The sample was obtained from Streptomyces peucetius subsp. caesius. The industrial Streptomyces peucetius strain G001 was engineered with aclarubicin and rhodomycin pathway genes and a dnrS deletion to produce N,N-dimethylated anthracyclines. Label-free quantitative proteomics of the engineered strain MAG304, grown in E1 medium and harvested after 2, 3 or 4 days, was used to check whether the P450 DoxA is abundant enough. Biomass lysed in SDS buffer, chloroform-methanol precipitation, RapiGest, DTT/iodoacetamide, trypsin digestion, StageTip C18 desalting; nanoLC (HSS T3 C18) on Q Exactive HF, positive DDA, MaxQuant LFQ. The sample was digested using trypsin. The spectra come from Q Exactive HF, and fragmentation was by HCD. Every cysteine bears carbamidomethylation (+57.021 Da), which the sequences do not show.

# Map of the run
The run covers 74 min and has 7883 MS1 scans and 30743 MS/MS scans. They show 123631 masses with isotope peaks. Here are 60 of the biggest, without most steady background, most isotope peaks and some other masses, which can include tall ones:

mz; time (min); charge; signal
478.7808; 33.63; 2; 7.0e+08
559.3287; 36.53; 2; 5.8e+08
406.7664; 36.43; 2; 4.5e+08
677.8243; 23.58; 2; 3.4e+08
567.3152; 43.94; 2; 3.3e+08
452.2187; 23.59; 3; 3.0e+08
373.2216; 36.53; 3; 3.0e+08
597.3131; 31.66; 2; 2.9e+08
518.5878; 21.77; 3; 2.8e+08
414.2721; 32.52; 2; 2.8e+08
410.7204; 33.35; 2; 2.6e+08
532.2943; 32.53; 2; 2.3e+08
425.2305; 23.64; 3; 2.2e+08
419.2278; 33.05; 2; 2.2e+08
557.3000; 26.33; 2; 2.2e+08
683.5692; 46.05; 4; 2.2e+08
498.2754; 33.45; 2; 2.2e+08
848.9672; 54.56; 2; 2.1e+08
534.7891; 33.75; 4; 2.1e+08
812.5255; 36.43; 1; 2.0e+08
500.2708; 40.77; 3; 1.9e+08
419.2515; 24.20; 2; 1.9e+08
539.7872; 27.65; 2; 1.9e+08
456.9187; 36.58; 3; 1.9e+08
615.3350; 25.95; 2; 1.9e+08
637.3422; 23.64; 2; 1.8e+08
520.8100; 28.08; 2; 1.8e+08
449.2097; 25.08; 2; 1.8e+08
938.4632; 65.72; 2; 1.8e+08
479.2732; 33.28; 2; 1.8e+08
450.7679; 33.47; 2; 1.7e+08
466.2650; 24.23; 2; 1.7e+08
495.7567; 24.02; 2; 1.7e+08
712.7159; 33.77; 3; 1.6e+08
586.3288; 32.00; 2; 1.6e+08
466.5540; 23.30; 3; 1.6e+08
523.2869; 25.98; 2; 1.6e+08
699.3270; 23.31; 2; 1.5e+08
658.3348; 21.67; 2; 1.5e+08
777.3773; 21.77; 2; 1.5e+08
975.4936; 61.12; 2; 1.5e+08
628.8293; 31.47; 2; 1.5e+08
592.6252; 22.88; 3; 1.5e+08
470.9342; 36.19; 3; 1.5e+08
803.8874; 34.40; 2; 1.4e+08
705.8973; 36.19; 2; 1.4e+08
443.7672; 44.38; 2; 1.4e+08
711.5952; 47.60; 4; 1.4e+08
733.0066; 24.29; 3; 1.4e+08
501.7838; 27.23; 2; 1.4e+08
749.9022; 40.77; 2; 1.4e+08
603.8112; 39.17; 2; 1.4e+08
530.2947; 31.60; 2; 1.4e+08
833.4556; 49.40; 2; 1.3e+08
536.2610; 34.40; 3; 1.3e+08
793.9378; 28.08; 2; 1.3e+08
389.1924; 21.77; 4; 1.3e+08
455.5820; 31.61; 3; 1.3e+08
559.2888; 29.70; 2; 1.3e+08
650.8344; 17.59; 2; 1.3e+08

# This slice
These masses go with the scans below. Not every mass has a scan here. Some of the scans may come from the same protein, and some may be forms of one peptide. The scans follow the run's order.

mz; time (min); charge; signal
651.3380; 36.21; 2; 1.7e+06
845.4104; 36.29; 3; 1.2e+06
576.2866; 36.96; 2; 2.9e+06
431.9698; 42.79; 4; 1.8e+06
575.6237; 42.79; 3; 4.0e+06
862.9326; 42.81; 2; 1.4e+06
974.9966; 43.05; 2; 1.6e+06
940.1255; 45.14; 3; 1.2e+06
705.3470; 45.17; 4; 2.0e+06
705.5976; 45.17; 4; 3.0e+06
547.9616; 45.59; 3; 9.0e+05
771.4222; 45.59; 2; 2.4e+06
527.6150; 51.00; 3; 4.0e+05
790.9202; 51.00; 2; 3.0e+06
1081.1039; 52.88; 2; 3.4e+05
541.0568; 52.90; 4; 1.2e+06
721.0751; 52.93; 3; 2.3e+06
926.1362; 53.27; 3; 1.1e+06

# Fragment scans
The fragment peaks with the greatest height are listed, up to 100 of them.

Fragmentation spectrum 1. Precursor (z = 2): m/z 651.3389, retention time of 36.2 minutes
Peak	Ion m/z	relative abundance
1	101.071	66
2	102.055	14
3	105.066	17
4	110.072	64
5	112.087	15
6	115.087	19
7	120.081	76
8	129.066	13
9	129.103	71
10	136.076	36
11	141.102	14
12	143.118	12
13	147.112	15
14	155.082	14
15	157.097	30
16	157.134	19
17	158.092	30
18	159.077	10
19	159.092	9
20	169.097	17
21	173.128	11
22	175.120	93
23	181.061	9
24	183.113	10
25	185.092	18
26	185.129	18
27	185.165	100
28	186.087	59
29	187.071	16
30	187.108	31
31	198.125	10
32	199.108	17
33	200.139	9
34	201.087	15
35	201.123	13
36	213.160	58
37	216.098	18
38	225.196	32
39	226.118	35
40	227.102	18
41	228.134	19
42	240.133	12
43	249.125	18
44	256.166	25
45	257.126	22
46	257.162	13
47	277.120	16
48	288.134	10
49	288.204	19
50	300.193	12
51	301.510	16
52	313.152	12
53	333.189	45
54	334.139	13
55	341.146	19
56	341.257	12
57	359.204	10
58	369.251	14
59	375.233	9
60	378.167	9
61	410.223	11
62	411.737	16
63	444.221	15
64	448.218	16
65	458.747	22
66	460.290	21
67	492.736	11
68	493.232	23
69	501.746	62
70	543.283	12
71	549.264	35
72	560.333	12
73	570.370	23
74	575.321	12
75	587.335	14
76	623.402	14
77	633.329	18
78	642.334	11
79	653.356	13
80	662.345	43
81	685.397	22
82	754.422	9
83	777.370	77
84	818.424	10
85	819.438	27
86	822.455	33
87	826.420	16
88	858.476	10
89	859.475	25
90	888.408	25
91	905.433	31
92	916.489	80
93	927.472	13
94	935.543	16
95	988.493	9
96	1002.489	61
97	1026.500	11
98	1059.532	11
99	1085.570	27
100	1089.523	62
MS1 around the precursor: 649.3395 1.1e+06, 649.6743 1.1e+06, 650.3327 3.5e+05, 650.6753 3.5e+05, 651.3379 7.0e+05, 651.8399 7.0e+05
Explained peaks: y(1) +R (175.120); y(3) +SA (333.189); y(4) +D (448.218); y(5) +T (549.264); y(6) +L (662.345); y(7) +D (777.370); y(8) +Q (905.433); y(9) +P (1002.489); y(9)^2 (501.746); y(10) +S (1089.523); b(2) +IV (213.160); b(3) +S (300.193); y(1)-NH3 (158.092); y(8)-NH3 (888.408); y(8)-H2O^2 (444.221); y(9)-H2O^2 (492.736); y(9)-NH3^2 (493.232); a(2) (185.165); p-H2O^2 (642.334); SPQ internal (313.152); PQD internal (341.146); imm(Q) (101.071); imm(R-NH3) (112.087)
Plausible peptides:
1) IVSPQDLTDSAR (very strong, 99%)

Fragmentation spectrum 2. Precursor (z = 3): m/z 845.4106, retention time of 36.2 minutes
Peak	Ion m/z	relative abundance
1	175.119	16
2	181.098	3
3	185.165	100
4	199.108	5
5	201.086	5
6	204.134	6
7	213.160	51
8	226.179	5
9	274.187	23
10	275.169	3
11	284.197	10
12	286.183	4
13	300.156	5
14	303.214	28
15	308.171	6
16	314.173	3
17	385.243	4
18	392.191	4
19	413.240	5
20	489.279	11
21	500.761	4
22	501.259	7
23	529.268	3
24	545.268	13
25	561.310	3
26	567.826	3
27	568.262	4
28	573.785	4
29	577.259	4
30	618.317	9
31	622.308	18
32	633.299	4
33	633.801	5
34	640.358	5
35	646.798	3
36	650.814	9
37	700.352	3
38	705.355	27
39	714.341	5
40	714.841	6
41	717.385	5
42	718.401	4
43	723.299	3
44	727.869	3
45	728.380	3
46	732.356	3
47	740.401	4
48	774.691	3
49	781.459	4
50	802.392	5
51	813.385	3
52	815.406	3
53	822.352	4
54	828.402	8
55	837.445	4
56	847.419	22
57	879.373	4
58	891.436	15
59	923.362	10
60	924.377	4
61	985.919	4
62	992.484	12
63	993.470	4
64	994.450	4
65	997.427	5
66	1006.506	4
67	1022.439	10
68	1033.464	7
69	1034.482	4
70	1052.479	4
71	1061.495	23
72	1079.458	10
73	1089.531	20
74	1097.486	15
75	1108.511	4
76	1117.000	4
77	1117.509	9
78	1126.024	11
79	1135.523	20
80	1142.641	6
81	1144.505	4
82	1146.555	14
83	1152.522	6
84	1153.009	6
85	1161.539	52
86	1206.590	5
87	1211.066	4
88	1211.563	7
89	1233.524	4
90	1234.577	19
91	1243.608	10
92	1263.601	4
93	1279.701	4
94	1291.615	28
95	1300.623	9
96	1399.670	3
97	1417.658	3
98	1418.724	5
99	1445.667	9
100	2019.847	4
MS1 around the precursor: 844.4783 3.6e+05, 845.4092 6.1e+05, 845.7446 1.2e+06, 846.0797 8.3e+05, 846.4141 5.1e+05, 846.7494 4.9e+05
Explained peaks: y(2) +RK (303.214); y(4) +AD (489.279); y(5) +E (618.317); y(6) +S (705.355); y(7) +W (891.436); y(8) +T (992.484); y(9) +P (1089.531); y(9)^2 (545.268); y(10) +G (1146.555); y(10)^2 (573.785); y(11) +P (1243.608); y(11)^2 (622.308); y(12) +G (1300.623); y(12)^2 (650.814); y(13)^2 +V (700.352); y(19)^2 (1061.495); y(20)^2 +E (1126.024); y(21)^2 +A (1161.539); y(21)^3 (774.691); y(22)^2 +V (1211.066); b(2) +LV (213.160); b(3) +A (284.197); b(4) +E (413.240); b(10) (1135.523); b(10)^2 (568.262); b(11) +V (1234.577); b(12) +G (1291.615); b(14) +PG (1445.667); y(2)-NH3 (286.183); y(19)-H2O^2 (1052.479); y(20)-H2O^2 (1117.000); y(21)-H2O^2 (1152.522); y(21)-NH3^2 (1153.009); b(10)-H2O (1117.509); b(14)-H2O^2 (714.341); b(14)-NH3^2 (714.841); b(16)-H2O^2 (813.385); a(2) (185.165); a(4) (385.243); a(11) (1206.590); PT-H2O internal (181.098); PT internal (199.108); AE internal (201.086); VAE internal (300.156); y(22)^2 iso1 (1211.563)
Plausible peptides:
1) LVAEGCGRYQ[Deamidated]VGPGPTWSEADRK (strong, 95%)

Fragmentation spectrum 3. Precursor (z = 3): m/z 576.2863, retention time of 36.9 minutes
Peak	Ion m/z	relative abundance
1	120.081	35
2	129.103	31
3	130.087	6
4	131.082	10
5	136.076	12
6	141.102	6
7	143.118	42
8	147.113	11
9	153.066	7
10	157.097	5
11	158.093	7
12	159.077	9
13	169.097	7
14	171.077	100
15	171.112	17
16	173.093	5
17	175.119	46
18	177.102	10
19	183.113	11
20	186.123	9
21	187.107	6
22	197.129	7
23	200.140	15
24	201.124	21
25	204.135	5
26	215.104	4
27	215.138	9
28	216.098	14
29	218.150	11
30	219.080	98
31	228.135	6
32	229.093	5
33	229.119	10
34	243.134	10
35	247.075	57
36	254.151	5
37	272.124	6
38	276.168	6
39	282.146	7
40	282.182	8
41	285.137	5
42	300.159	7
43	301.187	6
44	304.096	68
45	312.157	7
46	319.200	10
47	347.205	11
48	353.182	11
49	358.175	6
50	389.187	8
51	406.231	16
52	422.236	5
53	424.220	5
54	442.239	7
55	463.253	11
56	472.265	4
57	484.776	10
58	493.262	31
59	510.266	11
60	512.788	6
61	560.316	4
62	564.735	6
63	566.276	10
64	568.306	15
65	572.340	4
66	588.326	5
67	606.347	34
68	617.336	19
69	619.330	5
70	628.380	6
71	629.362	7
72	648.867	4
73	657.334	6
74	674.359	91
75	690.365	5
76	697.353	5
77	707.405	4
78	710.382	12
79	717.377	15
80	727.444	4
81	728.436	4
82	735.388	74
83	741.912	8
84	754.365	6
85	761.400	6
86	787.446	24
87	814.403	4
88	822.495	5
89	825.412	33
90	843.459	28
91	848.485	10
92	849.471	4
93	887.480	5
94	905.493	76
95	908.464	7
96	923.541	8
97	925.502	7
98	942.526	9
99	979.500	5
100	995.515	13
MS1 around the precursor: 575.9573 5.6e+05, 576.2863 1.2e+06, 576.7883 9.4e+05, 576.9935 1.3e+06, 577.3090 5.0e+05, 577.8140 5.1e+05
Explained peaks: no ion series assigned
Plausible peptides: not identified

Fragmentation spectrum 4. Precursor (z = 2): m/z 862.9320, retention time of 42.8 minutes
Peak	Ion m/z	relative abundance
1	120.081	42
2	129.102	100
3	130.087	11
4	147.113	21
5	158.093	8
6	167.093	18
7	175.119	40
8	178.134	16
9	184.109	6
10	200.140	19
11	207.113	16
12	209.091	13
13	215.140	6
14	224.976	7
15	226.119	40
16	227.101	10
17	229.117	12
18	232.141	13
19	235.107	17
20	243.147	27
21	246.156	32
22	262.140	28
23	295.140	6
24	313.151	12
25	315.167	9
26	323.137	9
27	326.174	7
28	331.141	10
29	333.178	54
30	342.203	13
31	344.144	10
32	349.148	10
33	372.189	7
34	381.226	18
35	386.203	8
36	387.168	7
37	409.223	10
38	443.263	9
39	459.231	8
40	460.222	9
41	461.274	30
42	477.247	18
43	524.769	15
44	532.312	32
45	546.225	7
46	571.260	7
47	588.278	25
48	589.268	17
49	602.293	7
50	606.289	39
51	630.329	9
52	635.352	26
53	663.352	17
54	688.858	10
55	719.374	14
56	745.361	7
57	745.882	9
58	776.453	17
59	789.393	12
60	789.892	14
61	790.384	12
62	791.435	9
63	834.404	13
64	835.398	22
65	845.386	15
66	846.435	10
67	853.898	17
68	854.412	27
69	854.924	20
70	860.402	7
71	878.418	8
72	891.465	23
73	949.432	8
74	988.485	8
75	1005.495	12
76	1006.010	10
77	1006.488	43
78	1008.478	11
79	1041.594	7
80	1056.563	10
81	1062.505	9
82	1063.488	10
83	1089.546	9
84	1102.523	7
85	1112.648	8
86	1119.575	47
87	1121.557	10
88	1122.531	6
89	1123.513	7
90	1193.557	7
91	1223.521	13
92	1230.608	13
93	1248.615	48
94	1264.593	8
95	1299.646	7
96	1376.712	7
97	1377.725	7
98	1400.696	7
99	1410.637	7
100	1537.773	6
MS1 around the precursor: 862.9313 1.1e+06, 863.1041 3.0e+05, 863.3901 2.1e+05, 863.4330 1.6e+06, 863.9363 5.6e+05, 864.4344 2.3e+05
Explained peaks: y(1) +K (147.113); y(2) +D (262.140); y(3) +A (333.178); y(4) +K (461.274); y(5) +A (532.312); y(6) +M (663.352); y(8) +DL (891.465); y(9) +D (1006.488); y(10) +I (1119.575); y(11) +E (1248.615); y(12) +K (1376.712); y(12)^2 (688.858); y(13)^2 +N (745.882); y(14)^2 +S (789.393); b(2) +FS (235.107); b(3) +N (349.148); b(4) +K (477.247); b(5) +E (606.289); b(6) +I (719.374); b(7) +D (834.404); b(8) +D (949.432); b(9) +L (1062.505); b(10) +M (1193.557); b(11) +A (1264.593); b(14)^2 +KAD (789.892); y(1)-H2O (129.102); y(1)-NH3 (130.087); y(3)-H2O (315.167); y(4)-H2O (443.263); y(9)-H2O (988.485); y(11)-H2O (1230.608); b(3)-H2O (331.141); b(4)-H2O (459.231); b(4)-NH3 (460.222); b(5)-H2O (588.278); b(5)-NH3 (589.268); a(2) (207.113); p-NH3^2 (854.412); AK internal (200.140); ID internal (229.117); NK internal (243.147); IDD internal (344.144); NKE internal (372.189); AKAD internal (386.203); imm(F) (120.081); y(12) iso1 (1377.725)
Plausible peptides:
1) FSNKEIDDLMAKADK (very strong, 99%)
Likely interfering peptide: LTGHPAPEVFHTNEGHAGFLGLER, 3+, precursor 862.77. Ions: y(1) (175.119); b(2) (215.140); b(4) (409.223); y(10) (1056.563); y(12) (1299.646); y(13) (1400.696)

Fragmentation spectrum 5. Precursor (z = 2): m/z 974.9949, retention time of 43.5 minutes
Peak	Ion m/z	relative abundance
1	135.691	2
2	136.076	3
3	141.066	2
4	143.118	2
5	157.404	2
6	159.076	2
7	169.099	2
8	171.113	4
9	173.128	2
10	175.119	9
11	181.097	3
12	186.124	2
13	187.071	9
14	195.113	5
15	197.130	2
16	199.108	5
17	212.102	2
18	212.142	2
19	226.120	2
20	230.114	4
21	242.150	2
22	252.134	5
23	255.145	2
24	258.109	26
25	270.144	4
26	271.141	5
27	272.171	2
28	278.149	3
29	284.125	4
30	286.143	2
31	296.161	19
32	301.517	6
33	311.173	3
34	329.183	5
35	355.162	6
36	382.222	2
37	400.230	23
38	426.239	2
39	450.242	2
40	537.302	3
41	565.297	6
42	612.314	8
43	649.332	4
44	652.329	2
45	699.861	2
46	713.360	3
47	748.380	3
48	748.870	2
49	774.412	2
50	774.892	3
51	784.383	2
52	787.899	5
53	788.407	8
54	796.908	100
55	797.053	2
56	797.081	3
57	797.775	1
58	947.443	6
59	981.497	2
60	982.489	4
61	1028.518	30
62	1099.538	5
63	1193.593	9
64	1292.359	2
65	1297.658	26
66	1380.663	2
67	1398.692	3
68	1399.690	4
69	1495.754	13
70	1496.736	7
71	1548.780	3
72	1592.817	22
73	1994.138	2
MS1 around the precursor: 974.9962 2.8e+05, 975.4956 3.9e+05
Explained peaks: y(1) +R (175.119); y(2) +P (272.171); y(3) +Q (400.230); y(5) +PD (612.314); y(6) +T (713.360); y(9) +PFA (1028.518); y(12) +PTA (1297.658); y(12)^2 (649.332); y(13) +T (1398.692); y(13)^2 (699.861); y(14) +P (1495.754); y(14)^2 (748.380); y(15) +P (1592.817); y(15)^2 (796.908); b(2) +AD (187.071); b(3) +A (258.109); b(7) (652.329); y(2)-NH3 (255.145); y(3)-H2O (382.222); y(15)-H2O^2 (787.899); a(2) (159.076); a(3) (230.114); AV-CO internal (143.118); AP internal (169.099); AV internal (171.113); PT-H2O internal (181.097); PP internal (195.113); VP internal (197.130); PT internal (199.108); QP internal (226.120); PTA-H2O internal (252.134); PTA internal (270.144); PPT-H2O internal (278.149); DAV internal (286.143); PPT internal (296.161); PPTPTA internal (565.297); y(15)-H2O^2 iso1 (788.407); y(13) iso1 (1399.690)
Plausible peptides:
1) ADAVPPTPTAPFATPDQPR (very strong, 99%)

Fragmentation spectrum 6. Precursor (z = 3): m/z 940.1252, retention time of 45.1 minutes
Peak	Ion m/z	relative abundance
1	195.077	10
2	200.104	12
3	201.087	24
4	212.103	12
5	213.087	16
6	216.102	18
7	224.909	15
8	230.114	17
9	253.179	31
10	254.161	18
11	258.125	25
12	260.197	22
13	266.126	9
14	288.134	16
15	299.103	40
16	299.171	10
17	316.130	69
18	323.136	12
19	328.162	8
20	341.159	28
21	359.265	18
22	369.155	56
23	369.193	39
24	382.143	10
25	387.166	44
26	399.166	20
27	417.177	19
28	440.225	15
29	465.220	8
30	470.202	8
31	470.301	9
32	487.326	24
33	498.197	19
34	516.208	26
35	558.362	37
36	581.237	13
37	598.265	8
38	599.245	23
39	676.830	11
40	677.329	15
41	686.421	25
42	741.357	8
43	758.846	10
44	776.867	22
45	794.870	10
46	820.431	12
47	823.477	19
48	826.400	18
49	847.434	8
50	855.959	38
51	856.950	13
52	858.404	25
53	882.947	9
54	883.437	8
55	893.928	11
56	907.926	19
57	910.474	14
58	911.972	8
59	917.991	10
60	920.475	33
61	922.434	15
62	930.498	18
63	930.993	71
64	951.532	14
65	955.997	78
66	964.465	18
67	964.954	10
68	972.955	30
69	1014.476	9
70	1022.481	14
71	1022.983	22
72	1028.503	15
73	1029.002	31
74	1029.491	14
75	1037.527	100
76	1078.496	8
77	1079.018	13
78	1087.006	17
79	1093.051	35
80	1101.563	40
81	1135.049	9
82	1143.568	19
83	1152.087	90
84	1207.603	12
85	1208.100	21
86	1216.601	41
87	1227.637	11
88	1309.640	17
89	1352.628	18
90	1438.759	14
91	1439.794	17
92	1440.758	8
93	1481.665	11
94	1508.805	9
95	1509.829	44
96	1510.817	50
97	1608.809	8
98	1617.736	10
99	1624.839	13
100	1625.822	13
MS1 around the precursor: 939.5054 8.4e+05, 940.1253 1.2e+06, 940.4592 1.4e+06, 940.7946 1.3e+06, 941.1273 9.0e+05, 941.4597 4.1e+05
Explained peaks: y(2) +IK (260.197); y(3) +V (359.265); y(4) +Q (487.326); y(5) +A (558.362); y(6) +Q (686.421); y(7) +H (823.477); y(8) +Q (951.532); y(10) +FE (1227.637); y(13)^2 +QQR (820.431); y(14)^2 +A (855.959); y(15)^2 +E (920.475); y(16)^2 +A (955.997); y(17)^2 +Y (1037.527); y(18)^2 +Q (1101.563); y(19)^2 +T (1152.087); y(20)^2 +E (1216.601); y(21)^2 +W (1309.640); b(2) +EA (201.087); b(3) +W (387.166); b(4) +E (516.208); y(4)-NH3 (470.301); y(14)-NH3^2 (847.434); y(15)-NH3^2 (911.972); y(17)-NH3^2 (1029.002); y(18)-NH3^2 (1093.051); y(19)-NH3^2 (1143.568); y(20)-H2O^2 (1207.603); y(20)-NH3^2 (1208.100); b(3)-H2O (369.155); b(4)-H2O (498.197); b(5)-H2O (599.245); AQ internal (200.104); TQ-H2O internal (212.103); TQ internal (230.114); AW internal (258.125); QH internal (266.126); WE-CO internal (288.134); AQV internal (299.171); WE internal (316.130); AQQ internal (328.162); WET-H2O internal (399.166); WET internal (417.177); QHQA internal (465.220)
Plausible peptides:
1) EAWETQYAEAQQRFEQHQAQVIK (very strong, 99%)

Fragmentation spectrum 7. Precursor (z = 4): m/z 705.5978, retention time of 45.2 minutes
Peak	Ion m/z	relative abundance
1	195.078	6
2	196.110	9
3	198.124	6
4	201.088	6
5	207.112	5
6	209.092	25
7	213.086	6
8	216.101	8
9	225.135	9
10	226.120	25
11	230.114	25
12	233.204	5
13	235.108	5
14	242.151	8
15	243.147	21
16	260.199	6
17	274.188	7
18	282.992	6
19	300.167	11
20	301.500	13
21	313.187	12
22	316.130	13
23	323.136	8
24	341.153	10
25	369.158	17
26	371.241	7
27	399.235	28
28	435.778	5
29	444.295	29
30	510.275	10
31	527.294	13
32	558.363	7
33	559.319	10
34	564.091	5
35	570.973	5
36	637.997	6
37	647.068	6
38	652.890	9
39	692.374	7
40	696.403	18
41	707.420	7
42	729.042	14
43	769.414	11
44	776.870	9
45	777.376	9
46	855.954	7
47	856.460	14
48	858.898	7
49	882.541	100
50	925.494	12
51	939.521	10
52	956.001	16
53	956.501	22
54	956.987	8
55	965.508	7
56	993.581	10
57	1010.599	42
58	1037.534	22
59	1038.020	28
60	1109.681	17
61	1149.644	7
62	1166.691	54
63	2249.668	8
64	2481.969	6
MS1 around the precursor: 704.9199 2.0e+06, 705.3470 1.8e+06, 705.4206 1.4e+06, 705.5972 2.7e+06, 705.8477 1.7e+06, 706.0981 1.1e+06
Explained peaks: y(2) +IK (260.199); y(5) +AQV (558.363); y(11)^2 (692.374); y(14)^2 +AQQ (855.954); y(14)^3 (570.973); y(16)^2 +AE (956.001); y(17)^2 +Y (1037.534); b(2) +EA (201.088); b(3)-H2O (369.158); y(14)^2 iso1 (856.460); y(16)^2 iso1 (956.501)
Plausible peptides:
1) EAWETQYAEAQQRFEQHQAQVIK as its M+1 isotope (strong, 90%)

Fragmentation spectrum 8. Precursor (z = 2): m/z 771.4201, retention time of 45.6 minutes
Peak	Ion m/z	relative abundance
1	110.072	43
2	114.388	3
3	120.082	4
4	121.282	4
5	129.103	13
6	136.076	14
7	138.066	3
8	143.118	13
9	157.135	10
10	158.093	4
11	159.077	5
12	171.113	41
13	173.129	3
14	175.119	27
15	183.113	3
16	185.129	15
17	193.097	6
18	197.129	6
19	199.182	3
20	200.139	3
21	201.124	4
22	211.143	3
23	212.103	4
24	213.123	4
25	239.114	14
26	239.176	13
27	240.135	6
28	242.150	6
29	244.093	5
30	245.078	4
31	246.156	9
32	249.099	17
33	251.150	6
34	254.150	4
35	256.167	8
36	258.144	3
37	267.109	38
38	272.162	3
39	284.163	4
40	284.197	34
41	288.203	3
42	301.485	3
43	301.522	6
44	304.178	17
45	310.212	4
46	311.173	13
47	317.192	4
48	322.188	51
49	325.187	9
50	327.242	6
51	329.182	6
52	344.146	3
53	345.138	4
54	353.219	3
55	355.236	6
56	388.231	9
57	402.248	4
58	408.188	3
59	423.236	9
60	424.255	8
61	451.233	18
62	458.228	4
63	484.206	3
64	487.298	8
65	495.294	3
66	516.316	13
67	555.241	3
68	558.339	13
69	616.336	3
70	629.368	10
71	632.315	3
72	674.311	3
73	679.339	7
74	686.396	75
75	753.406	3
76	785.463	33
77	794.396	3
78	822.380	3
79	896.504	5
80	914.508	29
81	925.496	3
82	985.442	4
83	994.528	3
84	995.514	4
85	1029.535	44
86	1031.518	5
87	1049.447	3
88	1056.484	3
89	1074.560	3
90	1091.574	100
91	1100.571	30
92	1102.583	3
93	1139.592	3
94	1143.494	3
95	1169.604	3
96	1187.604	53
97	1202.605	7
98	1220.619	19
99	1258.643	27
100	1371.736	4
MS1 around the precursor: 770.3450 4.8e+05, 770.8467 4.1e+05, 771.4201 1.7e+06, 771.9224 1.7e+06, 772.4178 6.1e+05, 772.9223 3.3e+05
Explained peaks: y(1) +R (175.119); y(2) +A (246.156); y(3) +A (317.192); y(4) +A (388.231); y(5) +V (487.298); y(6) +A (558.339); y(7) +A (629.368); y(8) +G (686.396); y(9) +V (785.463); y(10) +E (914.508); y(11) +D (1029.535); y(12) +A (1100.571); y(13) +S (1187.604); y(14) +A (1258.643); y(15) +L (1371.736); b(2) +VA (171.113); b(3) +L (284.197); b(4) +A (355.236); y(1)-NH3 (158.093); y(10)-H2O (896.504); b(5)-H2O (424.255); b(6)-H2O (495.294); a(2) (143.118); a(4) (327.242); AL-CO internal (157.135); AS internal (159.077); AL internal (185.129); AAV internal (242.150); DE internal (245.078); LAS-H2O internal (254.150); ALA internal (256.167); LAS internal (272.162); DEV internal (344.146)
Plausible peptides:
1) VALASADEVGAAVAAAR (very strong, 99%)

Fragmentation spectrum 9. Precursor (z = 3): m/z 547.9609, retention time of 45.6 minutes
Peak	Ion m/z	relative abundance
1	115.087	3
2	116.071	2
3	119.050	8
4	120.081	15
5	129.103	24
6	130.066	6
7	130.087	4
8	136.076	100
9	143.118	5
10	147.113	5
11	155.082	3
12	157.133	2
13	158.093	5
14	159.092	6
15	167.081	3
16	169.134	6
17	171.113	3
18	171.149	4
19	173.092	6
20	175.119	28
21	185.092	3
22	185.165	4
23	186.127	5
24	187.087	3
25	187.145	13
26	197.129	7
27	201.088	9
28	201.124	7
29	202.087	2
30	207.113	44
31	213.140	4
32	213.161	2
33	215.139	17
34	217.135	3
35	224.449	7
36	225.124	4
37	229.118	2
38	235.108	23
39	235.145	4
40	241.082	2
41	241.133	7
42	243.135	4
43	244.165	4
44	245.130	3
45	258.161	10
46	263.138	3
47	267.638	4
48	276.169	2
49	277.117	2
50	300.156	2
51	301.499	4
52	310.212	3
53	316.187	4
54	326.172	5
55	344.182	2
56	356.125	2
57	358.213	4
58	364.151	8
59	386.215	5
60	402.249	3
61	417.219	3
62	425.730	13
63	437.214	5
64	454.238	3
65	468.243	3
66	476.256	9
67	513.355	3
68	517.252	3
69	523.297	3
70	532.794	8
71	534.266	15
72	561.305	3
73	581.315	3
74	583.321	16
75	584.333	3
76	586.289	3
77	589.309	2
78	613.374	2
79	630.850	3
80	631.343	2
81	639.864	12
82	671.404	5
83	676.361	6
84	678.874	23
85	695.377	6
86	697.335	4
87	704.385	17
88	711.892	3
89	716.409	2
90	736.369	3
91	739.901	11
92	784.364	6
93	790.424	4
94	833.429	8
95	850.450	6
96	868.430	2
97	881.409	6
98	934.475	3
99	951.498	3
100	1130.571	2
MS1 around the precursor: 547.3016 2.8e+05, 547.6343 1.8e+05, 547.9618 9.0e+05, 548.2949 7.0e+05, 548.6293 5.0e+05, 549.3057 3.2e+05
Explained peaks: y(1) +R (175.119); y(7) (850.450); y(7)^2 (425.730); y(8) +T (951.498); y(8)^2 (476.256); y(9)^2 +I (532.794); y(10)^2 +T (583.321); y(11)^2 +L (639.864); y(12)^2 +E (704.385); y(13)^2 +A (739.901); b(2) +YA (235.108); b(3) +E (364.151); y(1)-NH3 (158.093); y(5)-NH3 (589.309); y(6)-NH3 (736.369); y(7)-NH3 (833.429); y(7)-NH3^2 (417.219); y(8)-NH3 (934.475); y(12)-H2O^2 (695.377); a(2) (207.113); AE-CO internal (173.092); LT-CO internal (187.145); LT-H2O internal (197.129); AE internal (201.088); LT internal (215.139); PF-CO internal (217.135); EL-H2O internal (225.124); EL internal (243.135); PF internal (245.130); TIT internal (316.187); ELT-H2O internal (326.172); ELT internal (344.182); imm(F) (120.081); imm(Y) (136.076)
Plausible peptides:
1) YAELTITPFSSTRR (very strong, 99%)

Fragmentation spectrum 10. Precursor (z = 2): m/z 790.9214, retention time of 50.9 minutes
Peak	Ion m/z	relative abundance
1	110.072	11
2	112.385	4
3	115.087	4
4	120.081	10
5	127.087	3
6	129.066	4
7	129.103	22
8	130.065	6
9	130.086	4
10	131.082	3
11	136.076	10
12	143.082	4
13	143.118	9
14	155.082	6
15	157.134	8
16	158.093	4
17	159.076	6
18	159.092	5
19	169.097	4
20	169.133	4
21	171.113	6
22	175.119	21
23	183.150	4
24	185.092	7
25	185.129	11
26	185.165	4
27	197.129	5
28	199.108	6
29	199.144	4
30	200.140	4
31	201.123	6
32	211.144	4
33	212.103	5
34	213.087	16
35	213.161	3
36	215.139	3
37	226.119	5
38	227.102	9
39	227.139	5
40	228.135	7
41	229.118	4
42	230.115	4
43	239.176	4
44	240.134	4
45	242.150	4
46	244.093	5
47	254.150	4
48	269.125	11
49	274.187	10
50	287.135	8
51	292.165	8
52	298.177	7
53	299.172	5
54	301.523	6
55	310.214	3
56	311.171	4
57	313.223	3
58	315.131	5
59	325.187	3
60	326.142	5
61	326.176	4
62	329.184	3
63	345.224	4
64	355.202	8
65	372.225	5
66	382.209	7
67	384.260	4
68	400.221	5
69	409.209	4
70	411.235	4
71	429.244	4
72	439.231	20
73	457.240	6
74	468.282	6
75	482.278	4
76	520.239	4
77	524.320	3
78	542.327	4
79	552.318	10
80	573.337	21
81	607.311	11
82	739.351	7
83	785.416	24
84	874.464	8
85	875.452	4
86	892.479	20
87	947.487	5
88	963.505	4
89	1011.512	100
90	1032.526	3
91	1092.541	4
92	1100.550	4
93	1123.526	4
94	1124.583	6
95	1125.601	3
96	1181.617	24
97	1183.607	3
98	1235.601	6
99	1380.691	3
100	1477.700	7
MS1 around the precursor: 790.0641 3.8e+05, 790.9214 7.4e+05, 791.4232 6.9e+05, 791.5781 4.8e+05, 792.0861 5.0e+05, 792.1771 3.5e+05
Explained peaks: y(1) +R (175.119); y(2) +V (274.187); y(5) +LGE (573.337); y(7) +PD (785.416); y(9) +PE (1011.512); y(11) +GL (1181.617); b(2) +SA (159.076); b(3) +A (230.115); b(4) +G (287.135); b(5) +L (400.221); b(6) +G (457.240); y(1)-NH3 (158.093); b(3)-H2O (212.103); b(4)-H2O (269.125); b(5)-H2O (382.209); b(6)-H2O (439.231); b(7)-H2O (552.318); a(2) (131.082); a(5) (372.225); a(6) (429.244); GLG internal (228.135); AGL internal (242.150); AGLG internal (299.172)
Plausible peptides:
1) SAAGLGLPEPDLGEVR (very strong, 99%)

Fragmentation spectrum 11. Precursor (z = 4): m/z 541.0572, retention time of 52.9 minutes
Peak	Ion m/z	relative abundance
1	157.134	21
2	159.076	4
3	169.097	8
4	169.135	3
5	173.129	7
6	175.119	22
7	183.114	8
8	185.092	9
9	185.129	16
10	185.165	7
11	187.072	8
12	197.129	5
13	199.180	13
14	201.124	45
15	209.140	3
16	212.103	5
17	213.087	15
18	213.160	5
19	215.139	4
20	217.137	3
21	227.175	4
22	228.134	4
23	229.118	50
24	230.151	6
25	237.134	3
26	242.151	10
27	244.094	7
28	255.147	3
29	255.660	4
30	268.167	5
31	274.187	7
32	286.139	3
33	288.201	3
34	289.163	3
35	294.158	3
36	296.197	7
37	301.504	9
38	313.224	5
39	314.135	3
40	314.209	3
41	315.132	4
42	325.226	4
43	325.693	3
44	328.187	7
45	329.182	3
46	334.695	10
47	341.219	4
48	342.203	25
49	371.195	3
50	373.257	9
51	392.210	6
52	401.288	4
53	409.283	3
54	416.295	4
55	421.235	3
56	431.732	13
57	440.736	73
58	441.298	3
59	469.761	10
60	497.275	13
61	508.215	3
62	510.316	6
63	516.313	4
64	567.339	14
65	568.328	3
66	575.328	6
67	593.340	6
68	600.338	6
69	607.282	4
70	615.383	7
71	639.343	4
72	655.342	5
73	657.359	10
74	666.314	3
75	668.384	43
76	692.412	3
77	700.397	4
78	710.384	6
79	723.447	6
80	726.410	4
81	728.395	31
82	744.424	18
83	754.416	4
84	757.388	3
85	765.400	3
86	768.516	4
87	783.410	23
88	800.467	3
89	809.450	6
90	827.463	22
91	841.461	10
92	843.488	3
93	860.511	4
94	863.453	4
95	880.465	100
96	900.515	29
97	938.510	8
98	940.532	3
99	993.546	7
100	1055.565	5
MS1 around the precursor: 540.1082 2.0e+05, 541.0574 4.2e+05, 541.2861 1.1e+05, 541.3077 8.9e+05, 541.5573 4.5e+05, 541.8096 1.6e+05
Explained peaks: y(1) +R (175.119); y(2) +V (274.187); y(3) +V (373.257); y(4) +H (510.316); y(4)^2 (255.660); y(5) +G (567.339); y(6) +T (668.384); y(6)^2 (334.695); y(7) +D (783.410); y(7)^2 (392.210); y(8) +P (880.465); y(8)^2 (440.736); y(8)^3 (294.158); y(9) +L (993.546); y(9)^2 (497.275); b(2) +TK (230.151); b(6) (600.338); b(7) +G (657.359); b(7)^2 (329.182); b(8) +A (728.395); b(9) +V (827.463); b(11) +LD (1055.565); y(6)-H2O^2 (325.693); y(7)-H2O (765.400); y(8)-H2O^2 (431.732); y(14)-NH3^2 (744.424); b(3)-H2O (325.226); b(7)-H2O (639.343); b(8)-H2O (710.384); b(9)-H2O (809.450); a(8) (700.397); LA-CO internal (157.134); TG internal (159.076); PD-CO internal (185.092); LA internal (185.129); VL-CO internal (185.165); GE internal (187.072); LL-CO internal (199.180); LD-CO internal (201.124); HV-CO internal (209.140); PD internal (213.087); VL internal (213.160); LL internal (227.175); GAV internal (228.134); LD internal (229.118); HV internal (237.134); LAG internal (242.151); GEG internal (244.094); KLA internal (313.224); PDT internal (314.135); AGEG internal (315.132); VLD internal (328.187); GAVL internal (341.219); LDL internal (342.203); LAGE internal (371.195); PDTGH internal (508.215); PDTGHV internal (607.282)
Plausible peptides:
1) TKLAGEGAVLDLLPDTGHVVR (very strong, 99%)

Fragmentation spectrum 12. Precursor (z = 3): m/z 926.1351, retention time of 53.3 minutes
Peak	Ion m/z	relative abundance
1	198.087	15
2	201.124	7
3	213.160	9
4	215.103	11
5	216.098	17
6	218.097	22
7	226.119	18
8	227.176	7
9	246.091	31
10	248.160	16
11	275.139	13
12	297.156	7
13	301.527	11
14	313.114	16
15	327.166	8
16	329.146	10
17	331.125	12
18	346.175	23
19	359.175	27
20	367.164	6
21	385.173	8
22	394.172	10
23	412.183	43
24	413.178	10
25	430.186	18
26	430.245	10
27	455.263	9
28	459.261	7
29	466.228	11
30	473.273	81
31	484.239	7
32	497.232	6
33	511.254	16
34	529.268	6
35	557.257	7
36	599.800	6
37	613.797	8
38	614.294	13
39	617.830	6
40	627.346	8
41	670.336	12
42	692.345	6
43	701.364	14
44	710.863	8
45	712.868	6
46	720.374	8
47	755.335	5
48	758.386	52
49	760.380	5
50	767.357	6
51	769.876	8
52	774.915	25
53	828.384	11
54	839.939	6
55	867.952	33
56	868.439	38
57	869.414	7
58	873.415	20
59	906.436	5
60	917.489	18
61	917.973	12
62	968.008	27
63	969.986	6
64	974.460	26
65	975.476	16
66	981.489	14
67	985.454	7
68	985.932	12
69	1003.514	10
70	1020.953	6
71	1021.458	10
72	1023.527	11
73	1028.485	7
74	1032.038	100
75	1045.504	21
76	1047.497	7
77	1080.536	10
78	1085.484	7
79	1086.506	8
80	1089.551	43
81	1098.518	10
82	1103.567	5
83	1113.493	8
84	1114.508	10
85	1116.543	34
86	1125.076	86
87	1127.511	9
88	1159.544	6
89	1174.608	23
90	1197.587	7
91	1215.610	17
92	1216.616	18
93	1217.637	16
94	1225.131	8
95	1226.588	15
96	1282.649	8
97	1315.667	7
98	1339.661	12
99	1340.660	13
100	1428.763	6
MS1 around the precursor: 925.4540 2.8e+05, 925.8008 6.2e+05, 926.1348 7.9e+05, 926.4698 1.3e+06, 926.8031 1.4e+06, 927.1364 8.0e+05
Explained peaks: no ion series assigned
Plausible peptides: no reliable match

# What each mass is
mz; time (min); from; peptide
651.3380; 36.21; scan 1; IVSPQDLTDSAR
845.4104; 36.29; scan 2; LVAEGCGRYQ[Deamidated]VGPGPTWSEADRK
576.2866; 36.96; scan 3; unknown
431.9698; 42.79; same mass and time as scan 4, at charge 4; FSNKEIDDLMAKADK
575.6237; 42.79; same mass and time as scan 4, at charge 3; FSNKEIDDLMAKADK
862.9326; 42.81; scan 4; FSNKEIDDLMAKADK
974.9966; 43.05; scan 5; ADAVPPTPTAPFATPDQPR
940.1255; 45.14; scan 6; EAWETQYAEAQQRFEQHQAQVIK
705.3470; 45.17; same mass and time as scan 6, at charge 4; EAWETQYAEAQQRFEQHQAQVIK
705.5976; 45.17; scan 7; EAWETQYAEAQQRFEQHQAQVIK as its M+1 isotope
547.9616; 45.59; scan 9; YAELTITPFSSTRR
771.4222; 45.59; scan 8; VALASADEVGAAVAAAR
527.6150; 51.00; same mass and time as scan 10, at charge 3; SAAGLGLPEPDLGEVR
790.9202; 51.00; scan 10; SAAGLGLPEPDLGEVR
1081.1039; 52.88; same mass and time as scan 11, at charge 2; TKLAGEGAVLDLLPDTGHVVR
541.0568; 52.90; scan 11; TKLAGEGAVLDLLPDTGHVVR
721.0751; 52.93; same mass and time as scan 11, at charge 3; TKLAGEGAVLDLLPDTGHVVR
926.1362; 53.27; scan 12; unknown